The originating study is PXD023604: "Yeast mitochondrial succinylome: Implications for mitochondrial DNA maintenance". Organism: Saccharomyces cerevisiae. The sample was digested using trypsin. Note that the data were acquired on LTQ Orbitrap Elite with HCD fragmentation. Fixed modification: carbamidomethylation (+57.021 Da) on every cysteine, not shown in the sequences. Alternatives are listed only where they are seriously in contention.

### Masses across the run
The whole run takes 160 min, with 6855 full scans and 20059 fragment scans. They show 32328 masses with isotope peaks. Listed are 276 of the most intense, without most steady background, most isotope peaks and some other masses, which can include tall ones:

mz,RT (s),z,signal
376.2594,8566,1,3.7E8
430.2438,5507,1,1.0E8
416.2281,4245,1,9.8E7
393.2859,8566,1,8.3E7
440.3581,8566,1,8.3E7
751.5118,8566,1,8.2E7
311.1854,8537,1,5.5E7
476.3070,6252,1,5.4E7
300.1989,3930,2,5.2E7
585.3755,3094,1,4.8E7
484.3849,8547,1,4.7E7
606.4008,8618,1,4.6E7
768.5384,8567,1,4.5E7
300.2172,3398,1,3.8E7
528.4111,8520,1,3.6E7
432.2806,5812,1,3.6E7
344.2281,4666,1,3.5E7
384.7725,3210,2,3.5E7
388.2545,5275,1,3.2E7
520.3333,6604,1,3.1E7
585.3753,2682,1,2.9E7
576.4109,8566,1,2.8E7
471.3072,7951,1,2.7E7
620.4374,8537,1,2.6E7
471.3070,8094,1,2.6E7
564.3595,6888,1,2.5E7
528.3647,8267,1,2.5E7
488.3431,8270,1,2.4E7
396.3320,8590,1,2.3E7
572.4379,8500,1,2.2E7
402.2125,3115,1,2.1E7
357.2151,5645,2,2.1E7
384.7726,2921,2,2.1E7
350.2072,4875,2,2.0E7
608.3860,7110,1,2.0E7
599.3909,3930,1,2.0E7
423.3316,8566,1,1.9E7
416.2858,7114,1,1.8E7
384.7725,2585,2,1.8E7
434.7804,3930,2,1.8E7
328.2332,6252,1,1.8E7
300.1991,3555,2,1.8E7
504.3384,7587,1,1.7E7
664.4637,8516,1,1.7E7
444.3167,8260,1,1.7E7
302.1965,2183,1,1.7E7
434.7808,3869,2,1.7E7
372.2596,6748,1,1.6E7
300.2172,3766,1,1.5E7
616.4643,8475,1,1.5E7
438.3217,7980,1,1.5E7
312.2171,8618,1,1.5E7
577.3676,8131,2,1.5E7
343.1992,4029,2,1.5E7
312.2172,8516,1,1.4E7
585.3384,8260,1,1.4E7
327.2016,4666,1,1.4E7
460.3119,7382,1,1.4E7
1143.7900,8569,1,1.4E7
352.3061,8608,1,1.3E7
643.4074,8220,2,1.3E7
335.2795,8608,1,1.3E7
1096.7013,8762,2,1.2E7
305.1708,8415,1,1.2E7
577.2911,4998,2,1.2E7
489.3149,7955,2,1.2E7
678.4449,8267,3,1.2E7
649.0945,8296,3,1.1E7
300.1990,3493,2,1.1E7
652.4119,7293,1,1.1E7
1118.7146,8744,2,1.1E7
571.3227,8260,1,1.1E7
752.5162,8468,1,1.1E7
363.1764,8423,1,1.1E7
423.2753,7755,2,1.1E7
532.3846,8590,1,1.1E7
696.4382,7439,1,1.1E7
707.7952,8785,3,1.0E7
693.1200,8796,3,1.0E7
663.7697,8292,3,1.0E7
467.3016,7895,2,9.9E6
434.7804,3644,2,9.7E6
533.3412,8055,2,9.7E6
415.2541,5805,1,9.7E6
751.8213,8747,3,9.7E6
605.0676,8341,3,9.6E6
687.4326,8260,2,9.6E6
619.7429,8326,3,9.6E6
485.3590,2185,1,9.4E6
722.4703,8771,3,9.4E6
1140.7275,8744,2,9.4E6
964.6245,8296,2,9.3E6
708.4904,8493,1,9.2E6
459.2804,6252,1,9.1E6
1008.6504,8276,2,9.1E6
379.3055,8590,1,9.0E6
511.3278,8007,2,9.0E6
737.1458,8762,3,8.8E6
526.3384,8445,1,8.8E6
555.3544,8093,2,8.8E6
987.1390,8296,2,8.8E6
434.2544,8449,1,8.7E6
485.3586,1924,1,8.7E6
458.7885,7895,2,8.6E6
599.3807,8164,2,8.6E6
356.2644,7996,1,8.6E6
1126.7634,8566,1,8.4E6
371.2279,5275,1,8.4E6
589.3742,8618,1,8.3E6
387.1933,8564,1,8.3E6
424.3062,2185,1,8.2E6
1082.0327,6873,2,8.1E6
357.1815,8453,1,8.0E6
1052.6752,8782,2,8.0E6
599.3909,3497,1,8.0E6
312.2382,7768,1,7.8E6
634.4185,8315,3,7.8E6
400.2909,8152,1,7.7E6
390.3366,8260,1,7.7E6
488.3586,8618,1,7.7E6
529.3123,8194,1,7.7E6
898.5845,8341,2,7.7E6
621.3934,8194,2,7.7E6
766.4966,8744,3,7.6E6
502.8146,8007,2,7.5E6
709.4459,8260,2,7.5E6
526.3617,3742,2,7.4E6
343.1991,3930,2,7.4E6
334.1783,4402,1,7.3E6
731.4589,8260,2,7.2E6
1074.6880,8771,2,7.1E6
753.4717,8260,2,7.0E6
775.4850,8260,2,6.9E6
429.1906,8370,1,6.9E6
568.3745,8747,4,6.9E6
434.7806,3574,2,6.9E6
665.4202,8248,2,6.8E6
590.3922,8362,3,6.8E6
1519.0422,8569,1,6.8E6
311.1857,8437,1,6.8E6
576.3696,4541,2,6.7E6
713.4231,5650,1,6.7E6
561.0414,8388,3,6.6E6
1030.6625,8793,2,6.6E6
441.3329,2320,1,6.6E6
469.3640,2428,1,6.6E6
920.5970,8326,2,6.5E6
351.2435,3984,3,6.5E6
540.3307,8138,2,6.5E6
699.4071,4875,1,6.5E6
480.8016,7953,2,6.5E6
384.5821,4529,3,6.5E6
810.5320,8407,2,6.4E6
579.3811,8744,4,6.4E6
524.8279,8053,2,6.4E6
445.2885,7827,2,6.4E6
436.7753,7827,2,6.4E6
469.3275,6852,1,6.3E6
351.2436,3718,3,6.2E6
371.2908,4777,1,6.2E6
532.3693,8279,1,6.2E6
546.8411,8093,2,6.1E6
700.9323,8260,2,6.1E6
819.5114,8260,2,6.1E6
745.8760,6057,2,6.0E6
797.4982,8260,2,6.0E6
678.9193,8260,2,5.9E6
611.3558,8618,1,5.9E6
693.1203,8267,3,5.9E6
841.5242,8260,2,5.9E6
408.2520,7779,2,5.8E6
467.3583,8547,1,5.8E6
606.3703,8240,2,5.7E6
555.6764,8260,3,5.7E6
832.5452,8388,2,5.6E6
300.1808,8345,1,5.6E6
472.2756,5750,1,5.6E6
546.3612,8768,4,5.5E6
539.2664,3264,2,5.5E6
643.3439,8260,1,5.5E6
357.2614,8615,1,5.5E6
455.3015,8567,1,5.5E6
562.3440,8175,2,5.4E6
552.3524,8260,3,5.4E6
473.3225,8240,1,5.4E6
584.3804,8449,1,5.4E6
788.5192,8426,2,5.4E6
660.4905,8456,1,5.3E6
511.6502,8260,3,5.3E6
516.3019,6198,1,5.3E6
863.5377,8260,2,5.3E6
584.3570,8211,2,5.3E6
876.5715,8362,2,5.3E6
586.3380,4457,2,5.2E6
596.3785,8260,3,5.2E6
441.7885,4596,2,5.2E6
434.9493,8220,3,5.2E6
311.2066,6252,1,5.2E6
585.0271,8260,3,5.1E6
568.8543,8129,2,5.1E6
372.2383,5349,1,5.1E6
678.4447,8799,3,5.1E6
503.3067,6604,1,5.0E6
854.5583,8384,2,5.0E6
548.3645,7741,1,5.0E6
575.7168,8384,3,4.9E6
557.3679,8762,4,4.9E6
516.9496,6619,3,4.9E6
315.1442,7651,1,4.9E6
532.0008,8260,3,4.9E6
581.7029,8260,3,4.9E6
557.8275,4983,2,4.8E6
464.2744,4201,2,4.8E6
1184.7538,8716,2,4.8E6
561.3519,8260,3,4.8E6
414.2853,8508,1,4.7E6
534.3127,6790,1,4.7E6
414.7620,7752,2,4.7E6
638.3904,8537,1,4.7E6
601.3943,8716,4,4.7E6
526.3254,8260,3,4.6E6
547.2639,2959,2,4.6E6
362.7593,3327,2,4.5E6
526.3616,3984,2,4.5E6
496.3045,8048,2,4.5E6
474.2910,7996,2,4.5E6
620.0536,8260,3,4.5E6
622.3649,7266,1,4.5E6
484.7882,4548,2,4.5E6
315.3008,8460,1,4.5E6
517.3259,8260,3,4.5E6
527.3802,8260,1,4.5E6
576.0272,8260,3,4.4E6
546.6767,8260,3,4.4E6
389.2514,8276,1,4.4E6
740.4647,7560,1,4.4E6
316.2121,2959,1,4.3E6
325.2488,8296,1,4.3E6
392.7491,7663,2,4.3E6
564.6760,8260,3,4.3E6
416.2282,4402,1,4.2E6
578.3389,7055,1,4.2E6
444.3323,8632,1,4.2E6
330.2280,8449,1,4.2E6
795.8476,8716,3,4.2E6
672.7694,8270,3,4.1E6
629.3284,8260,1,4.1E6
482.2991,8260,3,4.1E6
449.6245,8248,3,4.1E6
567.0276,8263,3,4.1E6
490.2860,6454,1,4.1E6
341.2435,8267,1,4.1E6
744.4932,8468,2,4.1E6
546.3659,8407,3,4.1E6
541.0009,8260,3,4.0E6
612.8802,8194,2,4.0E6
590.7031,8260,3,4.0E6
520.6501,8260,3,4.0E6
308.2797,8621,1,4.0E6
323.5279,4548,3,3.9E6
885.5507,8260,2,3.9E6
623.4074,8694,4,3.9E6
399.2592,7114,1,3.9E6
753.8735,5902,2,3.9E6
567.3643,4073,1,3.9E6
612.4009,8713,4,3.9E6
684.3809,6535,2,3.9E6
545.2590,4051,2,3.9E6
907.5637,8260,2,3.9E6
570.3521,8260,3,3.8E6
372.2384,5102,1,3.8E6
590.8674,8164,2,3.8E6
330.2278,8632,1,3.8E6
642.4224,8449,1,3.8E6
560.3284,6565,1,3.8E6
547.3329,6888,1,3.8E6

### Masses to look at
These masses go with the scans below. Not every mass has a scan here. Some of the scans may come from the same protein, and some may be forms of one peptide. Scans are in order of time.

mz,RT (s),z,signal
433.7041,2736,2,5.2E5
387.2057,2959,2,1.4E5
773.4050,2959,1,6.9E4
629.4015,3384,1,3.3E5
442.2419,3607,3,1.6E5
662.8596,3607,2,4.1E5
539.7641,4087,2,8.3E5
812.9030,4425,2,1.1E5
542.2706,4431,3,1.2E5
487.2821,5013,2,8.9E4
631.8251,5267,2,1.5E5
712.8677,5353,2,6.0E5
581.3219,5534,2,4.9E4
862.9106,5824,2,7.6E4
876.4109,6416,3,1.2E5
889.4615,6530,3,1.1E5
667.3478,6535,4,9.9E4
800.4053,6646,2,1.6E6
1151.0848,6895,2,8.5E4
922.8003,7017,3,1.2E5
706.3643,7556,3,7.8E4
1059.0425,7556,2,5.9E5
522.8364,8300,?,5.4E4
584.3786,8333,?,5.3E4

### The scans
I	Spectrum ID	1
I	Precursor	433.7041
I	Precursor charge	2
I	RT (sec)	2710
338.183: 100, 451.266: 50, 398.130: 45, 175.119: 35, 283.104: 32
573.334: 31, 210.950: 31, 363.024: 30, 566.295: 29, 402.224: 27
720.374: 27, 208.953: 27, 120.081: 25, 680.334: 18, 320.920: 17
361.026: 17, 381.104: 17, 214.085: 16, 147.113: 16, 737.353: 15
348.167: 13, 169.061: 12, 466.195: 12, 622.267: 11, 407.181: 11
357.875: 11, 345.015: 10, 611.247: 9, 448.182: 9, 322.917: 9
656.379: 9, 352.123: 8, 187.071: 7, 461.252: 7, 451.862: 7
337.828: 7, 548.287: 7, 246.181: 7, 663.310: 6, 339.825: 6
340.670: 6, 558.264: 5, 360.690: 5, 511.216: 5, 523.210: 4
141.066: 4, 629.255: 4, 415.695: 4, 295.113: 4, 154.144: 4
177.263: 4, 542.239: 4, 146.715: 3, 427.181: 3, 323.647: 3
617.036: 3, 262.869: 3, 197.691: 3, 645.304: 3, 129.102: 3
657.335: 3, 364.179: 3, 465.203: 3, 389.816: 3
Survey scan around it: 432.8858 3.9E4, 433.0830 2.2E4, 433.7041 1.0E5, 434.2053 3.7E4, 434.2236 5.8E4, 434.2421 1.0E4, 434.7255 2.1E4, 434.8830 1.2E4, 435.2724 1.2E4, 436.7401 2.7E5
Fragment annotation:
y1 +R: 175.119
y2 +Y: 338.183
y3 +L: 451.266
y4 +D: 566.295
y5 +N: 680.334
y5(2+): 340.670
y6 +G: 737.353
b2 +EG: 187.071
y4-H2O: 548.287
y5-NH3: 663.310
b2-H2O: 169.061
b3-H2O: 283.104
b4-H2O: 398.130
b5-H2O: 511.216
Proposed sequence: EGNDLYR
P(correct): 99%
From: ATP synthase subunit beta, mitochondrial (ATP2, P00830)

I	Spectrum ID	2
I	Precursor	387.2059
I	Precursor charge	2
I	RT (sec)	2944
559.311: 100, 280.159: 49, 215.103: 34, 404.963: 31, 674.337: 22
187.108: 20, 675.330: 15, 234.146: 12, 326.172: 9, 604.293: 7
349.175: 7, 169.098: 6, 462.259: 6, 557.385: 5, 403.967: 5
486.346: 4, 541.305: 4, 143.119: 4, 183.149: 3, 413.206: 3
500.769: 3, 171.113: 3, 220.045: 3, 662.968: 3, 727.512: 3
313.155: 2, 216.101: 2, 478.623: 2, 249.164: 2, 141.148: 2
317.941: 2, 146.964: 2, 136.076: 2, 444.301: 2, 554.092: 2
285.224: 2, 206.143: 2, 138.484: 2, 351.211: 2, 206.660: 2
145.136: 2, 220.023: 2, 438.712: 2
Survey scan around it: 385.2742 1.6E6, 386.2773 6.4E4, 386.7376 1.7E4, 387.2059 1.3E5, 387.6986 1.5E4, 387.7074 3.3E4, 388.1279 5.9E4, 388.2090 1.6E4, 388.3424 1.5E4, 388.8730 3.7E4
Fragment annotation:
y2 +SK: 234.146
y3 +D: 349.175
y4 +L: 462.259
y5 +P: 559.311
y5(2+): 280.159
y6 +D: 674.337
b2 +VD: 215.103
y5-H2O: 541.305
a2: 187.108
internal-DPL: 326.172
internal-PLDS: 413.206
Proposed sequence: VDPLDSK
P(correct): 99%
From: ATP synthase subunit beta, mitochondrial (ATP2, P00830)

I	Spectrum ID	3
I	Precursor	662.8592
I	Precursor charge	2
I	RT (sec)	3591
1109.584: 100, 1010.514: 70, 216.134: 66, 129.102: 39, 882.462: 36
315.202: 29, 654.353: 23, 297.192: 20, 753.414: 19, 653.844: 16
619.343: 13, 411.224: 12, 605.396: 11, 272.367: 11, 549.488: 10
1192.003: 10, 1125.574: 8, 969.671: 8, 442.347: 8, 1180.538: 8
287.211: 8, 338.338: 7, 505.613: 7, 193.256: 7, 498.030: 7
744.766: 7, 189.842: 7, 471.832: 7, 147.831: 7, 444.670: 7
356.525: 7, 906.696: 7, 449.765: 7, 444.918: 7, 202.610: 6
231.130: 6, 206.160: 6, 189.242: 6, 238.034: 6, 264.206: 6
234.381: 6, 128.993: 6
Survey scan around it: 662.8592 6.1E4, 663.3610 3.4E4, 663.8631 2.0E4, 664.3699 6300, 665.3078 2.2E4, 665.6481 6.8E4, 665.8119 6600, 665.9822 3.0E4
Fragment annotation:
y3 +TYK: 411.224
y6 +TLQ: 753.414
y7 +E: 882.462
y8 +Q: 1010.514
y9 +V: 1109.584
y10(2+) +K: 619.343
b2 +SK: 216.134
b3 +V: 315.202
y1-H2O: 129.102
b3-H2O: 297.192
a3: 287.211
Proposed sequence: SKVQETLQTYK
P(correct): 99%
From: ATP synthase subunit beta, mitochondrial (ATP2, P00830)

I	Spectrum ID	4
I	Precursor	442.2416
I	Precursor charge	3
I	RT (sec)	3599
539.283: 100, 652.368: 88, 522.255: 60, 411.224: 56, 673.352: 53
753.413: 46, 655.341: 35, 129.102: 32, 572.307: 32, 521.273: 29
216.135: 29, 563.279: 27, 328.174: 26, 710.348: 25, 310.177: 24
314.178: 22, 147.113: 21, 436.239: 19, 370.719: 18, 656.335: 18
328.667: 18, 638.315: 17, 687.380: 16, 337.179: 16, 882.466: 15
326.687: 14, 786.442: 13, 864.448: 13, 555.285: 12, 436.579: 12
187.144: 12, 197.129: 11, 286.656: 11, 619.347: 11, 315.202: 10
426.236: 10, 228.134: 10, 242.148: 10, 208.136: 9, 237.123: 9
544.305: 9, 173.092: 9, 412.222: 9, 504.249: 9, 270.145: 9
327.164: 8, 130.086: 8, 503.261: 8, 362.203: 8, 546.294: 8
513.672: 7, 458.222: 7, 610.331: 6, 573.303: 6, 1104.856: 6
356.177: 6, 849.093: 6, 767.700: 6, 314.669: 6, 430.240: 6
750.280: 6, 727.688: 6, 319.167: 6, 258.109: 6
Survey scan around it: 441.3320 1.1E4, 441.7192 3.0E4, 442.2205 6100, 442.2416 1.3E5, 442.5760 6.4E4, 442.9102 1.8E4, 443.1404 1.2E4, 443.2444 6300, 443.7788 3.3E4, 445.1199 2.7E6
Same neutral mass as scan 3, at another charge and at about the same time. Recurring here: that scan's b2, b3, y3, y6, y7 and y10(2+).
Fragment annotation:
y1 +K: 147.113
y2 +Y: 310.177
y3 +T: 411.224
y4 +Q: 539.283
y4(2+): 270.145
y5 +L: 652.368
y5(2+): 326.687
y6 +T: 753.413
y7 +E: 882.466
y10(2+) +KVQ: 619.347
b2 +SK: 216.135
b3 +V: 315.202
b5 +QE: 572.307
b5(2+): 286.656
b6 +T: 673.352
b6(2+): 337.179
b7 +L: 786.442
y1-H2O: 129.102
y1-NH3: 130.086
y4-H2O: 521.273
y4-NH3: 522.255
y7-H2O: 864.448
y9-H2O(2+): 546.294
b4-NH3: 426.236
b6-H2O: 655.341
b6-H2O(2+): 328.174
b6-NH3(2+): 328.667
precursor-H2O(3+): 436.239
internal-VQ: 228.134
internal-LQ: 242.148
internal-QE: 258.109
internal-VQET: 458.222
Proposed sequence: SKVQETLQTYK
P(correct): 99%
From: ATP synthase subunit beta, mitochondrial (ATP2, P00830)

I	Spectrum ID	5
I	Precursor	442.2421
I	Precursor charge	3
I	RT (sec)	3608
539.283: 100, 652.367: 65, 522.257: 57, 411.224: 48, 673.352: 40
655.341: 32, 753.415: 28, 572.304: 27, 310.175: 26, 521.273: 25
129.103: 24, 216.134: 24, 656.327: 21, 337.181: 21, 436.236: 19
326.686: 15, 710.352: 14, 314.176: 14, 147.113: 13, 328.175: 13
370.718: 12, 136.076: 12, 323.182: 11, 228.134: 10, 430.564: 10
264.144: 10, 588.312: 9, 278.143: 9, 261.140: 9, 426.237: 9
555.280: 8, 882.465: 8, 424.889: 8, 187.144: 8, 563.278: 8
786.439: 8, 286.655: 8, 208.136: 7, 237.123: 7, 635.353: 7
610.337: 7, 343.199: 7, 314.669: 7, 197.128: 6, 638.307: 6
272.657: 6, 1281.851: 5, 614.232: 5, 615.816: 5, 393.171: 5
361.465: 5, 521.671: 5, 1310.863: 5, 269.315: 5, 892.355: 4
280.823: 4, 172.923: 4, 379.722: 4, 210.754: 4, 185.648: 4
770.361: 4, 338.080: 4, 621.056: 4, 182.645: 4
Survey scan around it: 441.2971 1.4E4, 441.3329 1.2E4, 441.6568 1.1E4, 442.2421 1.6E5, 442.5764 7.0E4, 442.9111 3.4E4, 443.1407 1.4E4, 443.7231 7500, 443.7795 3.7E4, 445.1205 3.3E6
The same neutral mass as scan 3, at another charge and at about the same time. The peaks in common include scan 3's b2, y3, y6 and y7.
Fragment annotation:
y1 +K: 147.113
y2 +Y: 310.175
y3 +T: 411.224
y4 +Q: 539.283
y5 +L: 652.367
y5(2+): 326.686
y6 +T: 753.415
y7 +E: 882.465
b2 +SK: 216.134
b5 +VQE: 572.304
b5(2+): 286.655
b6 +T: 673.352
b6(2+): 337.181
b7 +L: 786.439
y1-H2O: 129.103
y4-H2O: 521.273
y4-NH3: 522.257
y4-H2O(2+): 261.140
y10-H2O(2+): 610.337
b4-NH3: 426.237
b5-NH3: 555.280
b5-NH3(2+): 278.143
b6-H2O: 655.341
b6-NH3: 656.327
b6-H2O(2+): 328.175
precursor-H2O(3+): 436.236
internal-VQ: 228.134
internal-TLQ: 343.199
Imm-Y: 136.076
Proposed sequence: SKVQETLQTYK
P(correct): 99%
From: ATP synthase subunit beta, mitochondrial (ATP2, P00830)

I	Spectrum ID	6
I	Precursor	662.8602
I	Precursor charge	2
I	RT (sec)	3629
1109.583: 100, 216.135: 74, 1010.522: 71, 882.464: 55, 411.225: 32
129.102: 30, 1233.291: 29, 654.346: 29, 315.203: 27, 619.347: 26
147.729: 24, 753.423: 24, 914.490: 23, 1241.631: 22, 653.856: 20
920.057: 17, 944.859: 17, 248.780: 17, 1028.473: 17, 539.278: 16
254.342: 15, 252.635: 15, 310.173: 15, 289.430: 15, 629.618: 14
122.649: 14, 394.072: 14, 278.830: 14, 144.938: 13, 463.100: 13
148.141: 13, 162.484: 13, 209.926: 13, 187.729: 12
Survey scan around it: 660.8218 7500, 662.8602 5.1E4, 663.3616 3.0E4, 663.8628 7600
The same neutral mass as scan 5, in a different charge state and at about the same time. Shared peaks include scan 5's b2, y2, y3, y4, y6 and y7.
Fragment annotation:
y2 +YK: 310.173
y3 +T: 411.225
y4 +Q: 539.278
y6 +TL: 753.423
y7 +E: 882.464
y8 +Q: 1010.522
y9 +V: 1109.583
y10(2+) +K: 619.347
b2 +SK: 216.135
b3 +V: 315.203
b8: 914.490
y1-H2O: 129.102
precursor-H2O(2+): 653.856
precursor-NH3(2+): 654.346
Proposed sequence: SKVQETLQTYK
P(correct): 99%
From: ATP synthase subunit beta, mitochondrial (ATP2, P00830)

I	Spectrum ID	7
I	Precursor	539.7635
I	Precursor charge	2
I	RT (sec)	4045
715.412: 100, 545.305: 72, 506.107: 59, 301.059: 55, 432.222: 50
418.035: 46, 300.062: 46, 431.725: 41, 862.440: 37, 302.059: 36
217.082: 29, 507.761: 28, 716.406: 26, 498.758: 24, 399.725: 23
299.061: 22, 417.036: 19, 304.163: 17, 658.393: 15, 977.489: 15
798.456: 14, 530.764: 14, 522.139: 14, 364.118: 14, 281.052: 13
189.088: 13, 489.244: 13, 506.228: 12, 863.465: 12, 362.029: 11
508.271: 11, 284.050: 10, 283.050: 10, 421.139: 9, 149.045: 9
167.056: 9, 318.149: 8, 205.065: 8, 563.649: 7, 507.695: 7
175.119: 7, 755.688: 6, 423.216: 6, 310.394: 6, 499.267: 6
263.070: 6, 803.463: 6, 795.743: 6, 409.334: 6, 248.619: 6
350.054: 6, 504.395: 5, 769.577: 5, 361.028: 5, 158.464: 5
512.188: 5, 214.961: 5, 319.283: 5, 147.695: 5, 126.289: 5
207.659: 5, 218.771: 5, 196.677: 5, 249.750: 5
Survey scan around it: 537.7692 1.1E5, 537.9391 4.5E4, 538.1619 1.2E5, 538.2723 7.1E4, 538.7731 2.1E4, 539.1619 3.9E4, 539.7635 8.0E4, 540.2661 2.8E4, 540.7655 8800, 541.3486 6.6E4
Fragment annotation:
y1 +R: 175.119
y2 +E: 304.163
y3 +Q: 432.222
y4 +L: 545.305
y5 +L: 658.393
y6 +G: 715.412
y7 +M[+15.9949]: 862.440
y7(2+): 431.725
y8(2+) +D: 489.244
b2 +TD: 217.082
b3 +M[+15.9949]: 364.118
b4 +G: 421.139
y7-CH4SO(2+): 399.725
y7-NH3(2+): 423.216
a2: 189.088
precursor-H2O(2+): 530.764
internal-M[+15.9949]G: 205.065
internal-DM[+15.9949]: 263.070
internal-M[+15.9949]GL: 318.149
Proposed sequence: TDM[+15.9949]GLLQER
P(correct): 99%
From: ATP synthase subunit beta, mitochondrial (ATP2, P00830)

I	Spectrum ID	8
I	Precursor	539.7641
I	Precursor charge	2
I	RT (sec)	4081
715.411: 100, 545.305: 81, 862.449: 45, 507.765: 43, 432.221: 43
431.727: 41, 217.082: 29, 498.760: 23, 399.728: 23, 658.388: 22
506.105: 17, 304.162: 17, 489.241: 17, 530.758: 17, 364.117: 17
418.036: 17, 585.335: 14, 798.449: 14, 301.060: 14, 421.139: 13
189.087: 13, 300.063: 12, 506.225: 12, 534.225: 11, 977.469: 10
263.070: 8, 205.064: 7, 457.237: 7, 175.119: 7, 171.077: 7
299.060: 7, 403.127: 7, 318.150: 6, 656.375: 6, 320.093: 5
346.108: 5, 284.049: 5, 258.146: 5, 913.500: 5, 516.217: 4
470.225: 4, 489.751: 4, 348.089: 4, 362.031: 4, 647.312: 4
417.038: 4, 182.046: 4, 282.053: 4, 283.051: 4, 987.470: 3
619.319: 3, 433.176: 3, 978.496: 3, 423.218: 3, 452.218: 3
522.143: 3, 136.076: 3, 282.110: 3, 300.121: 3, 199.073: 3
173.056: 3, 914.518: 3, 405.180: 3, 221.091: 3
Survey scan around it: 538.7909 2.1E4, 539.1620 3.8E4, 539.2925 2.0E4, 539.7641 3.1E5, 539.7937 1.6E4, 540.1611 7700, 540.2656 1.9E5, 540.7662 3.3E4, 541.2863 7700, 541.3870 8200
Same precursor as scan 7. The peaks in common include that scan's y2, y3, y4, y5, y6, y7, y7(2+) and y8(2+).
Fragment annotation:
y1 +R: 175.119
y2 +E: 304.162
y3 +Q: 432.221
y4 +L: 545.305
y5 +L: 658.388
y6 +G: 715.411
y7 +M[+15.9949]: 862.449
y7(2+): 431.727
y8 +D: 977.469
y8(2+): 489.241
b2 +TD: 217.082
b3 +M[+15.9949]: 364.117
b4 +G: 421.139
b5 +L: 534.225
b6 +L: 647.312
y7-CH4SO: 798.449
y7-CH4SO(2+): 399.728
y7-NH3(2+): 423.218
b2-H2O: 199.073
b3-CH4SO: 300.121
b3-H2O: 346.108
b4-H2O: 403.127
b5-CH4SO: 470.225
b5-H2O: 516.217
a2: 189.087
a5: 506.225
precursor-CH4SO(2+): 507.765
precursor-H2O(2+): 530.758
internal-M[+15.9949]G: 205.064
internal-DM[+15.9949]: 263.070
internal-M[+15.9949]GL: 318.150
internal-DM[+15.9949]G: 320.093
internal-DM[+15.9949]GL: 433.176
Proposed sequence: TDM[+15.9949]GLLQER
P(correct): 99%
From: ATP synthase subunit beta, mitochondrial (ATP2, P00830)

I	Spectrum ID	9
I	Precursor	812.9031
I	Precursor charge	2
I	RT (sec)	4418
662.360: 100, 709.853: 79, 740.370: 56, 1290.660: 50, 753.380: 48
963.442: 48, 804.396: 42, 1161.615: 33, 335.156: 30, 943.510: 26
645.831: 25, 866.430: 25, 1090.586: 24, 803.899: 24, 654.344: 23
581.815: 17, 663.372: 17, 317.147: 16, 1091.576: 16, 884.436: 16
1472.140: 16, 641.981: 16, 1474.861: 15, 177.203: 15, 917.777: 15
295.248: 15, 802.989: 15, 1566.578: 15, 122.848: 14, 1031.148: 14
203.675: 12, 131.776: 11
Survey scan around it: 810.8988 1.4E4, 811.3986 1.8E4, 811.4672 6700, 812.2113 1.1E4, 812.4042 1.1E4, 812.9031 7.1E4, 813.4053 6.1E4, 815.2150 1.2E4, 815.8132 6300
Fragment annotation:
y3 +QST: 335.156
y9: 963.442
b6: 662.360
b9 +PPS: 943.510
b10 +F: 1090.586
b11 +A: 1161.615
b12 +E: 1290.660
b12(2+): 645.831
b13(2+) +Q: 709.853
b14(2+) +S: 753.380
y3-H2O: 317.147
precursor-H2O(2+): 803.899
precursor-NH3(2+): 804.396
Proposed sequence: KPIHADPPSFAEQST
P(correct): 99%
From: ATP synthase subunit beta, mitochondrial (ATP2, P00830)

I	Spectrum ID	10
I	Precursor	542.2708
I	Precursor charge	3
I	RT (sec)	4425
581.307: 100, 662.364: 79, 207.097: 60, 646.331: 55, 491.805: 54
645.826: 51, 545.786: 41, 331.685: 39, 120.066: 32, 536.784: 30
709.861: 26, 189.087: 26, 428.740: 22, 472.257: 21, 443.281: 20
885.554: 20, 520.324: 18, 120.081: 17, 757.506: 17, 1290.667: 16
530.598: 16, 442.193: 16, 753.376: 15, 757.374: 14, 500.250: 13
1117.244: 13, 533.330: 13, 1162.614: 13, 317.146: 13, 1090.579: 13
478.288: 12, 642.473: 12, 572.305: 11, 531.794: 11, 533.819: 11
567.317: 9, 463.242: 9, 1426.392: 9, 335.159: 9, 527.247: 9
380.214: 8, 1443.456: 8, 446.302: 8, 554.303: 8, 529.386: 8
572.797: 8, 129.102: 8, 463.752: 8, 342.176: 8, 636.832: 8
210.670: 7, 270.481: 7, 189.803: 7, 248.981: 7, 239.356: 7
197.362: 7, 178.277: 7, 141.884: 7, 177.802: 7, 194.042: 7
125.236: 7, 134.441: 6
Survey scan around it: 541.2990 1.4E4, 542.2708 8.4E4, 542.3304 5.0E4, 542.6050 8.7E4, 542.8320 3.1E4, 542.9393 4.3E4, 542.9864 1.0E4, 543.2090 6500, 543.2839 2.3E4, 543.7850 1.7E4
The same neutral mass as scan 9, at another charge and at about the same time. The peaks in common include that scan's b6, b10, b12, b12(2+), b13(2+), b14(2+) and y3.
Fragment annotation:
y1 +T: 120.066
y2 +S: 207.097
y3 +Q: 335.159
b6: 662.364
b6(2+): 331.685
b7(2+) +P: 380.214
b8(2+) +P: 428.740
b9(2+) +S: 472.257
b10 +F: 1090.579
b10(2+): 545.786
b11(2+) +A: 581.307
b12 +E: 1290.667
b12(2+): 645.826
b13(2+) +Q: 709.861
b14(2+) +S: 753.376
y2-H2O: 189.087
y3-H2O: 317.146
b9-H2O(2+): 463.242
b10-H2O(2+): 536.784
b11-H2O(2+): 572.305
b11-NH3(2+): 572.797
b12-H2O(2+): 636.832
internal-PPSFA: 500.250
Imm-F: 120.081
b12(2+) iso1: 646.331
Proposed sequence: KPIHADPPSFAEQST
P(correct): 99%
From: ATP synthase subunit beta, mitochondrial (ATP2, P00830)

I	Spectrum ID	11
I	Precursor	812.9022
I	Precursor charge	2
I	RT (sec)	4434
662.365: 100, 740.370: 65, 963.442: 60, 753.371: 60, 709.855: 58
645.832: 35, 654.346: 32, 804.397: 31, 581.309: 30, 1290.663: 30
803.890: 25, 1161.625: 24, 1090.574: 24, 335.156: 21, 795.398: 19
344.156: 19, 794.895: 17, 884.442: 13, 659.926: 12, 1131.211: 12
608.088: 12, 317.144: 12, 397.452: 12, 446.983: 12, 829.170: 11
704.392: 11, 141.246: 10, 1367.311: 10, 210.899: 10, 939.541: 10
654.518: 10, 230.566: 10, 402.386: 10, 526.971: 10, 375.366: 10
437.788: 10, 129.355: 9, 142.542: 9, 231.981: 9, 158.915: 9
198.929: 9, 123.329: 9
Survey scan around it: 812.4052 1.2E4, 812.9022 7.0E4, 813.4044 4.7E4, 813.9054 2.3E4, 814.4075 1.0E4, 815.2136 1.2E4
The same neutral mass as scan 10, in a different charge state and at about the same time. Shared peaks include scan 10's b6, b10, b11(2+), b12, b12(2+), b13(2+), b14(2+) and y3.
Fragment annotation:
y3 +QST: 335.156
y9: 963.442
b6: 662.365
b10: 1090.574
b11 +A: 1161.625
b11(2+): 581.309
b12 +E: 1290.663
b12(2+): 645.832
b13(2+) +Q: 709.855
b14(2+) +S: 753.371
y3-H2O: 317.144
precursor-H2O(2+): 803.890
precursor-NH3(2+): 804.397
Proposed sequence: KPIHADPPSFAEQST
P(correct): 90%
From: ATP synthase subunit beta, mitochondrial (ATP2, P00830)

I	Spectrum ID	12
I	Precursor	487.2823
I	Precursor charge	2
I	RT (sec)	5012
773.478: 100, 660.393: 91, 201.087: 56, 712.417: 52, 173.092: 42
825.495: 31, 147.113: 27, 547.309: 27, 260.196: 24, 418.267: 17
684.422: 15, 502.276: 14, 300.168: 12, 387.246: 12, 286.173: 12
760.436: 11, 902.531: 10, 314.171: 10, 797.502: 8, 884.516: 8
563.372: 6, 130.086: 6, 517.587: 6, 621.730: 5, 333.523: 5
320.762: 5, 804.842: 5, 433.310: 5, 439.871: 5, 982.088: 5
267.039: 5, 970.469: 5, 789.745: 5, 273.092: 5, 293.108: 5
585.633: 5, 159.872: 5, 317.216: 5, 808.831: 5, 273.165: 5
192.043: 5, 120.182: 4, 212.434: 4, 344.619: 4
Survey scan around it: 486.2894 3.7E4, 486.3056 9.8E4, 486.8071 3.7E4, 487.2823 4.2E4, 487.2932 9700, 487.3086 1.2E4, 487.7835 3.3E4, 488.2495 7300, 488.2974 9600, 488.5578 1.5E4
Fragment annotation:
y1 +K: 147.113
y2 +I: 260.196
y3 +G: 317.216
y4 +T: 418.267
y5 +E: 547.309
y6 +L: 660.393
y7 +I: 773.478
y7(2+): 387.246
b2 +AE: 201.087
b3 +I: 314.171
y1-NH3: 130.086
y8-H2O: 884.516
a2: 173.092
a3: 286.173
Proposed sequence: AEILETGIK
P(correct): 99%
From: ATP synthase subunit beta, mitochondrial (ATP2, P00830)

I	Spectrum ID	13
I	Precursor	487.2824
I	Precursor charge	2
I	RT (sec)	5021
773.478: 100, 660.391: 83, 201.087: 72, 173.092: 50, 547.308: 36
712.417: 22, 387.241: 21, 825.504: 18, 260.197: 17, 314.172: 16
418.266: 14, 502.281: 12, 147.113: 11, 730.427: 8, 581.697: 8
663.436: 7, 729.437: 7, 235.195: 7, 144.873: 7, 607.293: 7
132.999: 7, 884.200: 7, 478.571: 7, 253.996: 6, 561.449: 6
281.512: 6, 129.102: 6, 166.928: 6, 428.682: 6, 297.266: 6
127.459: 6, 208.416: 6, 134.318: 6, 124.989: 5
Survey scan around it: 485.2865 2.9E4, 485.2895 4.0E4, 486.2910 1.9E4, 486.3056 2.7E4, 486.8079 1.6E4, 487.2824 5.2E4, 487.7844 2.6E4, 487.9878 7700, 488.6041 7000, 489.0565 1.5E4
The same precursor as scan 12 and at about the same time. Shared peaks include scan 12's b3, y1, y2, y4, y5, y6, y7 and y7(2+).
Fragment annotation:
y1 +K: 147.113
y2 +I: 260.197
y4 +TG: 418.266
y5 +E: 547.308
y6 +L: 660.391
y7 +I: 773.478
y7(2+): 387.241
b2 +AE: 201.087
b3 +I: 314.172
y1-H2O: 129.102
a2: 173.092
Proposed sequence: AEILETGIK
P(correct): 99%
From: ATP synthase subunit beta, mitochondrial (ATP2, P00830)

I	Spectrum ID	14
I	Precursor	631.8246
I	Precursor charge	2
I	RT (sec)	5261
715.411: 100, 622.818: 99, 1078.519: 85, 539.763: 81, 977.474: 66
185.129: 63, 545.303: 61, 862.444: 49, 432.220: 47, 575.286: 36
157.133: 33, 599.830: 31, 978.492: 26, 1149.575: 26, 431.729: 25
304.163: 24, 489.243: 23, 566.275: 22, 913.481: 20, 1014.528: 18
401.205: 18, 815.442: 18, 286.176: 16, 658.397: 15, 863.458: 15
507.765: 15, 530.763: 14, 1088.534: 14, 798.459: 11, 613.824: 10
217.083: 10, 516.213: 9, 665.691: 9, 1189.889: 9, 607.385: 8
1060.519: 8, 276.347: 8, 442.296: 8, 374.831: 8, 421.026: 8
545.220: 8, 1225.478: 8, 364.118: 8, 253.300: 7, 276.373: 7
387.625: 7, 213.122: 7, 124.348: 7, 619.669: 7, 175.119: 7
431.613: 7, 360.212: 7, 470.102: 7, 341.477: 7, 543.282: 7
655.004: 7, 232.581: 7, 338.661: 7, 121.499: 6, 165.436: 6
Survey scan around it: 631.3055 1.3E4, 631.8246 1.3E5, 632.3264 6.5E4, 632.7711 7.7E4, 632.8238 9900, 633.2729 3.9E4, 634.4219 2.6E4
Against scan 8, the neutral mass is about 184.12 Da heavier. Recurring here: that scan's y3, y4, y5, y6, y7, y7(2+), y8 and y8(2+). Moved by the same mass: that scan's b2 to 401.205 (b4 here).
Fragment annotation:
y1 +R: 175.119
y2 +E: 304.163
y3 +Q: 432.220
y4 +L: 545.303
y5 +L: 658.397
y6 +G: 715.411
y7 +M[+15.9949]: 862.444
y7(2+): 431.729
y8 +D: 977.474
y8(2+): 489.243
y9 +T: 1078.519
y9(2+): 539.763
y10 +A: 1149.575
y10(2+): 575.286
b2 +LA: 185.129
b3 +T: 286.176
b4 +D: 401.205
b10: 1088.534
y8-CH4SO: 913.481
y9-CH4SO: 1014.528
y9-H2O: 1060.519
y9-CH4SO(2+): 507.765
y9-H2O(2+): 530.763
y10-CH4SO(2+): 543.282
y10-H2O(2+): 566.275
a2: 157.133
precursor-CH4SO(2+): 599.830
precursor-H2O(2+): 622.818
internal-TD: 217.083
internal-TDM[+15.9949]: 364.118
Proposed sequence: LATDM[+15.9949]GLLQER
P(correct): 99%
From: ATP synthase subunit beta, mitochondrial (ATP2, P00830)

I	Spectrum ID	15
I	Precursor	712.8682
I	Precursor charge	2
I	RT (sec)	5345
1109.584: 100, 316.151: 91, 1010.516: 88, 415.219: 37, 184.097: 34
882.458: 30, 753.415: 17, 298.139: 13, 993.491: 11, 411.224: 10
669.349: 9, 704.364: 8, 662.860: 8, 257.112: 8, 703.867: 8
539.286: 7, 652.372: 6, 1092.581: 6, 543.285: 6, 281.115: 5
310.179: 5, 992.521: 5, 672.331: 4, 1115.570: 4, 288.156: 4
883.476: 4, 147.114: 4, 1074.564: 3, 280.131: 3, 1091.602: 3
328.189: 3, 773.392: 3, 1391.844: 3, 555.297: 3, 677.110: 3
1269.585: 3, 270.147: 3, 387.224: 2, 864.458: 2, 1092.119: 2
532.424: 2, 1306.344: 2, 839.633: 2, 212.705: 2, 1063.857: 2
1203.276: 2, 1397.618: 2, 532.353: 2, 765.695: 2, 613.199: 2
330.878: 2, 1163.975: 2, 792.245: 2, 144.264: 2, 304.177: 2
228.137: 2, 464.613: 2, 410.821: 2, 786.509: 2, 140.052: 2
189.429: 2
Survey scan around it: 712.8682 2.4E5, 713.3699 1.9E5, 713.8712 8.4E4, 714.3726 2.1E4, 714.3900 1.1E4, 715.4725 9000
Compared with scan 6, this peptide measures about 100.02 Da heavier. The peaks in common include that scan's y2, y3, y4, y6, y7, y8 and y9. Shifted by that mass, divided by the ion's charge: that scan's b2 to 316.151, b3 to 415.219, y10(2+) to 669.349.
Fragment annotation:
y1 +K: 147.114
y2 +Y: 310.179
y3 +T: 411.224
y4 +Q: 539.286
y5 +L: 652.372
y6 +T: 753.415
y7 +E: 882.458
y8 +Q: 1010.516
y9 +V: 1109.584
y9(2+): 555.297
y10(2+) +K[+100.0160]: 669.349
b2 +SK[+100.0160]: 316.151
b3 +V: 415.219
b4 +Q: 543.285
b5 +E: 672.331
b9: 1115.570
y7-H2O: 864.458
y8-H2O: 992.521
y8-NH3: 993.491
b2-H2O: 298.139
a2: 288.156
a3: 387.224
precursor-H2O(2+): 703.867
precursor-NH3(2+): 704.364
internal-VQ: 228.137
internal-K[+100.0160]V: 328.189
Proposed sequence: SK[+100.0160]VQETLQTYK
P(correct): 90%
From: ATP synthase subunit beta, mitochondrial (ATP2, P00830)

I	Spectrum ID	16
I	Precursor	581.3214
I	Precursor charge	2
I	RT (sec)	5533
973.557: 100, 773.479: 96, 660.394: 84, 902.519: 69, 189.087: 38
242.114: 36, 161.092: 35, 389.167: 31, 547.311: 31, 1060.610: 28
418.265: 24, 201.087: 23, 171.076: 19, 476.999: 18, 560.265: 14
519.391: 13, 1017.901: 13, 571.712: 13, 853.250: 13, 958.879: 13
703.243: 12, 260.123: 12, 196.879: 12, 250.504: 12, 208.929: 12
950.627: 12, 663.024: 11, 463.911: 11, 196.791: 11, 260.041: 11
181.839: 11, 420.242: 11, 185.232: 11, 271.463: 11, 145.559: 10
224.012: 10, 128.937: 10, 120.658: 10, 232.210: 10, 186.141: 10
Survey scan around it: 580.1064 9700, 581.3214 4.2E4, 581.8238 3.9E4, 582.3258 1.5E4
Against scan 13, the neutral mass is about 188.08 Da heavier. Recurring here: that scan's y4, y5, y6 and y7. Shifted by that mass: that scan's b2 to 389.167 (b4 here).
Fragment annotation:
y4: 418.265
y5 +E: 547.311
y6 +L: 660.394
y7 +I: 773.479
y8 +E: 902.519
y9 +A: 973.557
b2 +TS: 189.087
b3 +A: 260.123
b4 +E: 389.167
b2-H2O: 171.076
b3-H2O: 242.114
a2: 161.092
internal-AE: 201.087
Proposed sequence: TSAEILETGIK
P(correct): 99%
From: ATP synthase subunit beta, mitochondrial (ATP2, P00830)

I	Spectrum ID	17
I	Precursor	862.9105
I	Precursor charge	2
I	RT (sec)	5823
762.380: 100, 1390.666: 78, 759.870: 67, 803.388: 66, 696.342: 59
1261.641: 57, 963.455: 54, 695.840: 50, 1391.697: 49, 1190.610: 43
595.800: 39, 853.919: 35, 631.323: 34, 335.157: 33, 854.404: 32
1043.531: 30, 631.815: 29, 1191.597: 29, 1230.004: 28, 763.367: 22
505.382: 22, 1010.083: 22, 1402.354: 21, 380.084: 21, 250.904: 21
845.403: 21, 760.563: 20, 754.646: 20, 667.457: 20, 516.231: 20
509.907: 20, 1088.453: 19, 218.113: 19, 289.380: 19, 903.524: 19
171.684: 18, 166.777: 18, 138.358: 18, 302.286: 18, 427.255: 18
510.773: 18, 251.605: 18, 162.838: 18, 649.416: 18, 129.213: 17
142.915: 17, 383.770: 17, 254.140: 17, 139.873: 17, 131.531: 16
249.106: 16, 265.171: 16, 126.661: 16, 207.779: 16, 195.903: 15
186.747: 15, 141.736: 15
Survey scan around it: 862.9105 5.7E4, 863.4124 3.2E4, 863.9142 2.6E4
Compared with scan 9, the neutral mass is about 100.01 Da heavier. The peaks in common include that scan's y3 and y9. Moved by the same mass: scan 9's b6 to 762.380, b9 to 1043.531, b10 to 1190.610, b11 to 1261.641, b12 to 1390.666.
Fragment annotation:
y3 +QST: 335.157
y9: 963.455
b6: 762.380
b9 +PPS: 1043.531
b10 +F: 1190.610
b10(2+): 595.800
b11 +A: 1261.641
b11(2+): 631.323
b12 +E: 1390.666
b12(2+): 695.840
b13(2+) +Q: 759.870
b14(2+) +S: 803.388
precursor-H2O(2+): 853.919
precursor-NH3(2+): 854.404
b12(2+) iso1: 696.342
Proposed sequence: K[+100.0160]PIHADPPSFAEQST
P(correct): 90%
From: ATP synthase subunit beta, mitochondrial (ATP2, P00830)

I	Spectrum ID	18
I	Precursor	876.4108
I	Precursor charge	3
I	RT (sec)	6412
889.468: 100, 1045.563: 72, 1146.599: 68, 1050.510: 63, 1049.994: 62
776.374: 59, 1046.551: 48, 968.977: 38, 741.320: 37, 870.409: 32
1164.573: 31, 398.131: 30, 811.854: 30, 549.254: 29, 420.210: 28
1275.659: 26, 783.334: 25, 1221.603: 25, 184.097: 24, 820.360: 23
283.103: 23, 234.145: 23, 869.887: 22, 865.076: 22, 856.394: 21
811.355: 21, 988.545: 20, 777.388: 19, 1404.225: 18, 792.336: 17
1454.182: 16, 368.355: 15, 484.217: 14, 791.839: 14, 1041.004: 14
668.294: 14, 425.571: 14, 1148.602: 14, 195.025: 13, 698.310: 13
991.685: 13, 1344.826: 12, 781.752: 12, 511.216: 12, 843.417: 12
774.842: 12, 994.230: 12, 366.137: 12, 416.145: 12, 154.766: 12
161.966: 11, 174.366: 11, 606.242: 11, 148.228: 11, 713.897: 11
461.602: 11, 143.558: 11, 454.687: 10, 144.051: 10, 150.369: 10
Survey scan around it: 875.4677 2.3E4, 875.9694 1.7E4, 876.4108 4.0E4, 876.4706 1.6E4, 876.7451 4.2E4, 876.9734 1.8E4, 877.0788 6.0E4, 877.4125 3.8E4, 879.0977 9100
Fragment annotation:
y2 +SK: 234.145
y4 +GE: 420.210
y5 +E: 549.254
y7 +NL: 776.374
y8 +I: 889.468
y9 +V: 988.545
y10 +G: 1045.563
y11 +T: 1146.599
y12 +E: 1275.659
y17(2+): 1049.994
b4: 416.145
b11(2+): 741.320
b12(2+) +T: 791.839
b13(2+) +G: 820.360
b14(2+) +V: 869.887
y17-H2O(2+): 1041.004
b3-H2O: 283.103
b4-H2O: 398.131
b5-H2O: 511.216
b10-NH3(2+): 668.294
b12-NH3(2+): 783.334
b13-H2O(2+): 811.355
b13-NH3(2+): 811.854
precursor-H2O(3+): 870.409
b12(2+) iso1: 792.336
Proposed sequence: EGNDLYREM[+15.9949]K[+100.0160]ETGVINLEGESK
P(correct): 99%
From: ATP synthase subunit beta, mitochondrial (ATP2, P00830)

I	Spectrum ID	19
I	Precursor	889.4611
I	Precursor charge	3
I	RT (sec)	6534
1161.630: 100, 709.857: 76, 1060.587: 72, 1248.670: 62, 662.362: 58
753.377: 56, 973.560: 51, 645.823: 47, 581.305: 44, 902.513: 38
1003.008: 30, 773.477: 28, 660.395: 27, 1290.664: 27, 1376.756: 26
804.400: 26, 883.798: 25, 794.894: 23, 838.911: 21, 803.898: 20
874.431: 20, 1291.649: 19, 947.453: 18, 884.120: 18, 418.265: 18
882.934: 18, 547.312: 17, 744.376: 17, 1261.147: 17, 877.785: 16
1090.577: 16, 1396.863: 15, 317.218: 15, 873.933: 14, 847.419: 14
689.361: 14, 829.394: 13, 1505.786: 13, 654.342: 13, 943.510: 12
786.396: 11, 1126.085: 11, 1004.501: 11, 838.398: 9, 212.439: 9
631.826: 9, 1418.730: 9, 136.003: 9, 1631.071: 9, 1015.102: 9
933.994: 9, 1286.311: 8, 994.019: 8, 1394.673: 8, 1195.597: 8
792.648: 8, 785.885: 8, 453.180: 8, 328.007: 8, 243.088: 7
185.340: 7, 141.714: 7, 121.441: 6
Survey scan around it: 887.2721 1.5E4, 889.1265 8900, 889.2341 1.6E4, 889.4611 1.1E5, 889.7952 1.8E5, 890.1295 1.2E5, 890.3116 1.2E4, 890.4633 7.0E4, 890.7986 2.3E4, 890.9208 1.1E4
Relative to scan 9, the neutral mass is about 1041.57 Da heavier. Recurring here: scan 9's b6, b9, b10, b12, b12(2+), b13(2+) and b14(2+).
Fragment annotation:
y3 +GIK: 317.218
y4 +T: 418.265
y5 +E: 547.312
y6 +L: 660.395
y7 +I: 773.477
y8 +E: 902.513
y9 +A: 973.560
y10 +S: 1060.587
y11 +T: 1161.630
y12 +S: 1248.670
y14 +EQ: 1505.786
y19(2+): 1003.008
b6: 662.362
b9 +PPS: 943.510
b10 +F: 1090.577
b11(2+) +A: 581.305
b12 +E: 1290.664
b12(2+): 645.823
b13 +Q: 1418.730
b13(2+): 709.857
b14(2+) +S: 753.377
b15(2+) +T: 803.898
b16(2+) +S: 847.419
b17(2+) +A: 882.934
b18(2+) +E: 947.453
y19-H2O(2+): 994.019
y24-NH3(2+): 1261.147
b14-H2O(2+): 744.376
b15-H2O(2+): 794.894
b16-H2O(2+): 838.398
b16-NH3(2+): 838.911
b17-H2O(2+): 873.933
b17-NH3(2+): 874.431
b23-NH3(2+): 1195.597
precursor-NH3(3+): 883.798
b15(2+) iso1: 804.400
Proposed sequence: KPIHADPPSFAEQSTSAEILETGIK
P(correct): 99%
From: ATP synthase subunit beta, mitochondrial (ATP2, P00830)

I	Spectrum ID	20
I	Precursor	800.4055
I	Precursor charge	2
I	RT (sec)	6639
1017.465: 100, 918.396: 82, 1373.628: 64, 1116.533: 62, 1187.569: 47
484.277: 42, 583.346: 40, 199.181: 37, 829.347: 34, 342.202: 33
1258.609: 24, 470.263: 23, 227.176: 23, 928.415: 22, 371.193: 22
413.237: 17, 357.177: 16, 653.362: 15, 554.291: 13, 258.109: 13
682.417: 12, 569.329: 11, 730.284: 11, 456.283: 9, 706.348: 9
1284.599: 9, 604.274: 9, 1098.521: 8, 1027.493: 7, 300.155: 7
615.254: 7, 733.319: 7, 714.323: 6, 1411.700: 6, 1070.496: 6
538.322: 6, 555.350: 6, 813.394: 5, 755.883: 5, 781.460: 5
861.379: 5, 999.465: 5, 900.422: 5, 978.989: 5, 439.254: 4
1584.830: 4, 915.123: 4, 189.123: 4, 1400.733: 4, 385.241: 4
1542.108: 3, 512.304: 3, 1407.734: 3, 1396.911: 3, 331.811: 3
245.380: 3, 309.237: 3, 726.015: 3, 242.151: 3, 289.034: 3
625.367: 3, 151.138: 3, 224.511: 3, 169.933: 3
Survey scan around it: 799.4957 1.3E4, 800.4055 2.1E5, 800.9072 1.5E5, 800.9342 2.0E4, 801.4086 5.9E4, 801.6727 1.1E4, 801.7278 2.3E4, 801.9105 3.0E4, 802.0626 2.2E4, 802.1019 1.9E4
Fragment annotation:
y2 +VA: 189.123
y5 +HYD: 604.274
y6 +E: 733.319
y7 +Q: 861.379
y8 +G: 918.396
y9 +V: 1017.465
y10 +V: 1116.533
y11 +A: 1187.569
y12 +A: 1258.609
y13 +D: 1373.628
b2 +LL: 227.176
b3 +D: 342.202
b4 +A: 413.237
b5 +A: 484.277
b6 +V: 583.346
b7 +V: 682.417
b13(2+): 706.348
b14(2+) +V: 755.883
y10-H2O: 1098.521
a2: 199.181
a5: 456.283
a6: 555.350
internal-AAV: 242.151
internal-QE: 258.109
internal-LDA: 300.155
internal-DAAV: 357.177
internal-LDAA: 371.193
Proposed sequence: LLDAAVVGQEHYDVA
P(correct): 99%
From: ATP synthase subunit beta, mitochondrial (ATP2, P00830)

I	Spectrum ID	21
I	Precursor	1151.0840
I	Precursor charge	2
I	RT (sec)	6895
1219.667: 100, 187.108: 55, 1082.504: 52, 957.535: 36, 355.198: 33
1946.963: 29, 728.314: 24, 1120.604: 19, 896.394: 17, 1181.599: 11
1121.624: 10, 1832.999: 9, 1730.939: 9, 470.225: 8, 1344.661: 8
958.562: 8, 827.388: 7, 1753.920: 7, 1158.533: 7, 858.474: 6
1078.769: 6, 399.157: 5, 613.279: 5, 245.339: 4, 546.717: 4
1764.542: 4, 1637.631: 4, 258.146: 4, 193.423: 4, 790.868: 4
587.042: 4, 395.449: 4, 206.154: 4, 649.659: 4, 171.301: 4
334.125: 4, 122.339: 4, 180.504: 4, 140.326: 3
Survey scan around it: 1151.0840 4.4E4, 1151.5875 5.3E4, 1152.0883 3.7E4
Fragment annotation:
y2 +PA: 187.108
y3 +A: 258.146
y4 +P: 355.198
y5 +D: 470.225
y11: 1082.504
b9: 858.474
b10 +V: 957.535
b11 +Y: 1120.604
b12 +V: 1219.667
b19: 1946.963
y9-H2O: 896.394
Proposed sequence: KGSVTSVQAVYVPADDLTDPAPA
P(correct): 90%
From: ATP synthase subunit beta, mitochondrial (ATP2, P00830)

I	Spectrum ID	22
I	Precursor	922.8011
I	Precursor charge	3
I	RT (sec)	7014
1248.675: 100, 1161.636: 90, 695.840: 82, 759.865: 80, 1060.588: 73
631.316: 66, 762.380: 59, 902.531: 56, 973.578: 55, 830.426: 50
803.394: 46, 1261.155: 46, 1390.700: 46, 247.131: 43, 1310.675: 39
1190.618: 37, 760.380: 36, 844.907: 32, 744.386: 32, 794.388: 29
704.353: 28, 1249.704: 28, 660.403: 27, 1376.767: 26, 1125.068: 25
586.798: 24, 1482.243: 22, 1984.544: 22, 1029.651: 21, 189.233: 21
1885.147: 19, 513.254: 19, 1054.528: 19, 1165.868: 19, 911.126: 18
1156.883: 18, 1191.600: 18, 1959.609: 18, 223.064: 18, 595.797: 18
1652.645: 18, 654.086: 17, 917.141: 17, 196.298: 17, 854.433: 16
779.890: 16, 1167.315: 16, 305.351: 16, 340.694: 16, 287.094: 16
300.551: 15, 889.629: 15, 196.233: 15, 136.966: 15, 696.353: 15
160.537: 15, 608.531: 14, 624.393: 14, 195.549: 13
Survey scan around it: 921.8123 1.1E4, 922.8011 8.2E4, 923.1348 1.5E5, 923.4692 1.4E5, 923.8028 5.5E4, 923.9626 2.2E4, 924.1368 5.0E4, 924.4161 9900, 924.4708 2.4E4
Against scan 19, this peptide measures about 100.02 Da heavier. Recurring here: that scan's y6, y8, y10, y11 and y12. Shifted by that mass, divided by the ion's charge: that scan's b6 to 762.380, b11(2+) to 631.316, b12(2+) to 695.840, b13(2+) to 759.865, b14(2+) to 803.394.
Fragment annotation:
y6: 660.403
y8 +EI: 902.531
y10 +SA: 1060.588
y11 +T: 1161.636
y12 +S: 1248.675
b6: 762.380
b10(2+): 595.797
b11(2+) +A: 631.316
b12(2+) +E: 695.840
b13(2+) +Q: 759.865
b14(2+) +S: 803.394
y14-H2O(2+): 744.386
y15-H2O(2+): 779.890
b9-H2O(2+): 513.254
b10-H2O(2+): 586.798
b14-H2O(2+): 794.388
b15-H2O(2+): 844.907
precursor-NH3(3+): 917.141
Proposed sequence: K[+100.0160]PIHADPPSFAEQSTSAEILETGIK
P(correct): 90%
From: ATP synthase subunit beta, mitochondrial (ATP2, P00830)

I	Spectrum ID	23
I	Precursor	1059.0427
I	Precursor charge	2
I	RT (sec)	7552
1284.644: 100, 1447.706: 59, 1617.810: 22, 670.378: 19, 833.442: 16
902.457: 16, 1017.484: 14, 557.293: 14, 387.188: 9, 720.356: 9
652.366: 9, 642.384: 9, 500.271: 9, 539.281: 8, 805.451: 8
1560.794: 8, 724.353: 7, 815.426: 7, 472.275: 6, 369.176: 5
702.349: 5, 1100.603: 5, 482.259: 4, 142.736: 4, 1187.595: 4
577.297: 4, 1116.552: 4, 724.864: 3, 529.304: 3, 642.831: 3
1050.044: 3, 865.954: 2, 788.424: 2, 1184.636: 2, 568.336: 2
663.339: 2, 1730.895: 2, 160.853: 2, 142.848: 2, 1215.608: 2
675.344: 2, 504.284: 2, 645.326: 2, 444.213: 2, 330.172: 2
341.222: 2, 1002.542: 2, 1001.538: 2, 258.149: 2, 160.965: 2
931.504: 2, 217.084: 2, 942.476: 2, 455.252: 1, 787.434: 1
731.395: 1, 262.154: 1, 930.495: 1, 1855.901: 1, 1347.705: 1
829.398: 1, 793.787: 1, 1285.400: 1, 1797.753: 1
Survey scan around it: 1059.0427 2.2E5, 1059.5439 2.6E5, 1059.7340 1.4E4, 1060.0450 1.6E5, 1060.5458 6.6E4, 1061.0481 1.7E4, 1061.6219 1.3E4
Fragment annotation:
y2 +SR: 262.154
y4 +SK[+100.0160]: 577.297
y7 +PLD: 902.457
y8 +D: 1017.484
y9 +V: 1116.552
y10 +A: 1187.595
y11 +P: 1284.644
y11(2+): 642.831
y12 +Y: 1447.706
y12(2+): 724.353
y13 +I: 1560.794
y14 +G: 1617.810
y15 +L: 1730.895
y15(2+): 865.954
b3 +GIS: 258.149
b4 +E: 387.188
b5 +L: 500.271
b6 +G: 557.293
b7 +I: 670.378
b8 +Y: 833.442
b9 +P: 930.495
b10 +A: 1001.538
b11 +V: 1100.603
b4-H2O: 369.176
b5-H2O: 482.259
b6-H2O: 539.281
b7-H2O: 652.366
b8-H2O: 815.426
a5: 472.275
a7: 642.384
a8: 805.451
precursor-H2O(2+): 1050.044
internal-SE: 217.084
b9 iso1: 931.504
b10 iso1: 1002.542
Proposed sequence: GISELGIYPAVDPLDSK[+100.0160]SR
P(correct): 99%
From: ATP synthase subunit beta, mitochondrial (ATP2, P00830)

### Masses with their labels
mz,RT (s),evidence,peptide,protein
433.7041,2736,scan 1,EGNDLYR,ATP2
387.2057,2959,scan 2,VDPLDSK,ATP2
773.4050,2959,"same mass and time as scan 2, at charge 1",VDPLDSK,ATP2
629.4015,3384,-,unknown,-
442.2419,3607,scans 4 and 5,SKVQETLQTYK,ATP2
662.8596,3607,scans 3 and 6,SKVQETLQTYK,ATP2
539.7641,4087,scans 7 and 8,TDM[+15.9949]GLLQER,ATP2
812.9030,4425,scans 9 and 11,KPIHADPPSFAEQST,ATP2
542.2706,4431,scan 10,KPIHADPPSFAEQST,ATP2
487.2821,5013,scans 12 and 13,AEILETGIK,ATP2
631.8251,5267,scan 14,LATDM[+15.9949]GLLQER,ATP2
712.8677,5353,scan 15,SK[+100.0160]VQETLQTYK,ATP2
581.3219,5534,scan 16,TSAEILETGIK,ATP2
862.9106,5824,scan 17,K[+100.0160]PIHADPPSFAEQST,ATP2
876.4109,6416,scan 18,EGNDLYREM[+15.9949]K[+100.0160]ETGVINLEGESK,ATP2
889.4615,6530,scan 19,KPIHADPPSFAEQSTSAEILETGIK,ATP2
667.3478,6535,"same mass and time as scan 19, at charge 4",KPIHADPPSFAEQSTSAEILETGIK,ATP2
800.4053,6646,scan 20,LLDAAVVGQEHYDVA,ATP2
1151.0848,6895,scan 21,KGSVTSVQAVYVPADDLTDPAPA,ATP2
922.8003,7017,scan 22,K[+100.0160]PIHADPPSFAEQSTSAEILETGIK,ATP2
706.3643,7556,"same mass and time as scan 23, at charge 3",GISELGIYPAVDPLDSK[+100.0160]SR,ATP2
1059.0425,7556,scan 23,GISELGIYPAVDPLDSK[+100.0160]SR,ATP2
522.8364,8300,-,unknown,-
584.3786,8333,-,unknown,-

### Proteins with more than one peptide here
- Scans 1, 2, 3, 4, 5, 6, 7, 8, 9, 10, 11, 12, 13, 14, 15, 16, 17, 18, 19, 20, 21, 22 and 23: 13 peptides of ATP synthase subunit beta, mitochondrial (ATP2, P00830). These scans cover residues 148-172, 226-247, 318-328, 334-356 and 371-415 of its 511 residues.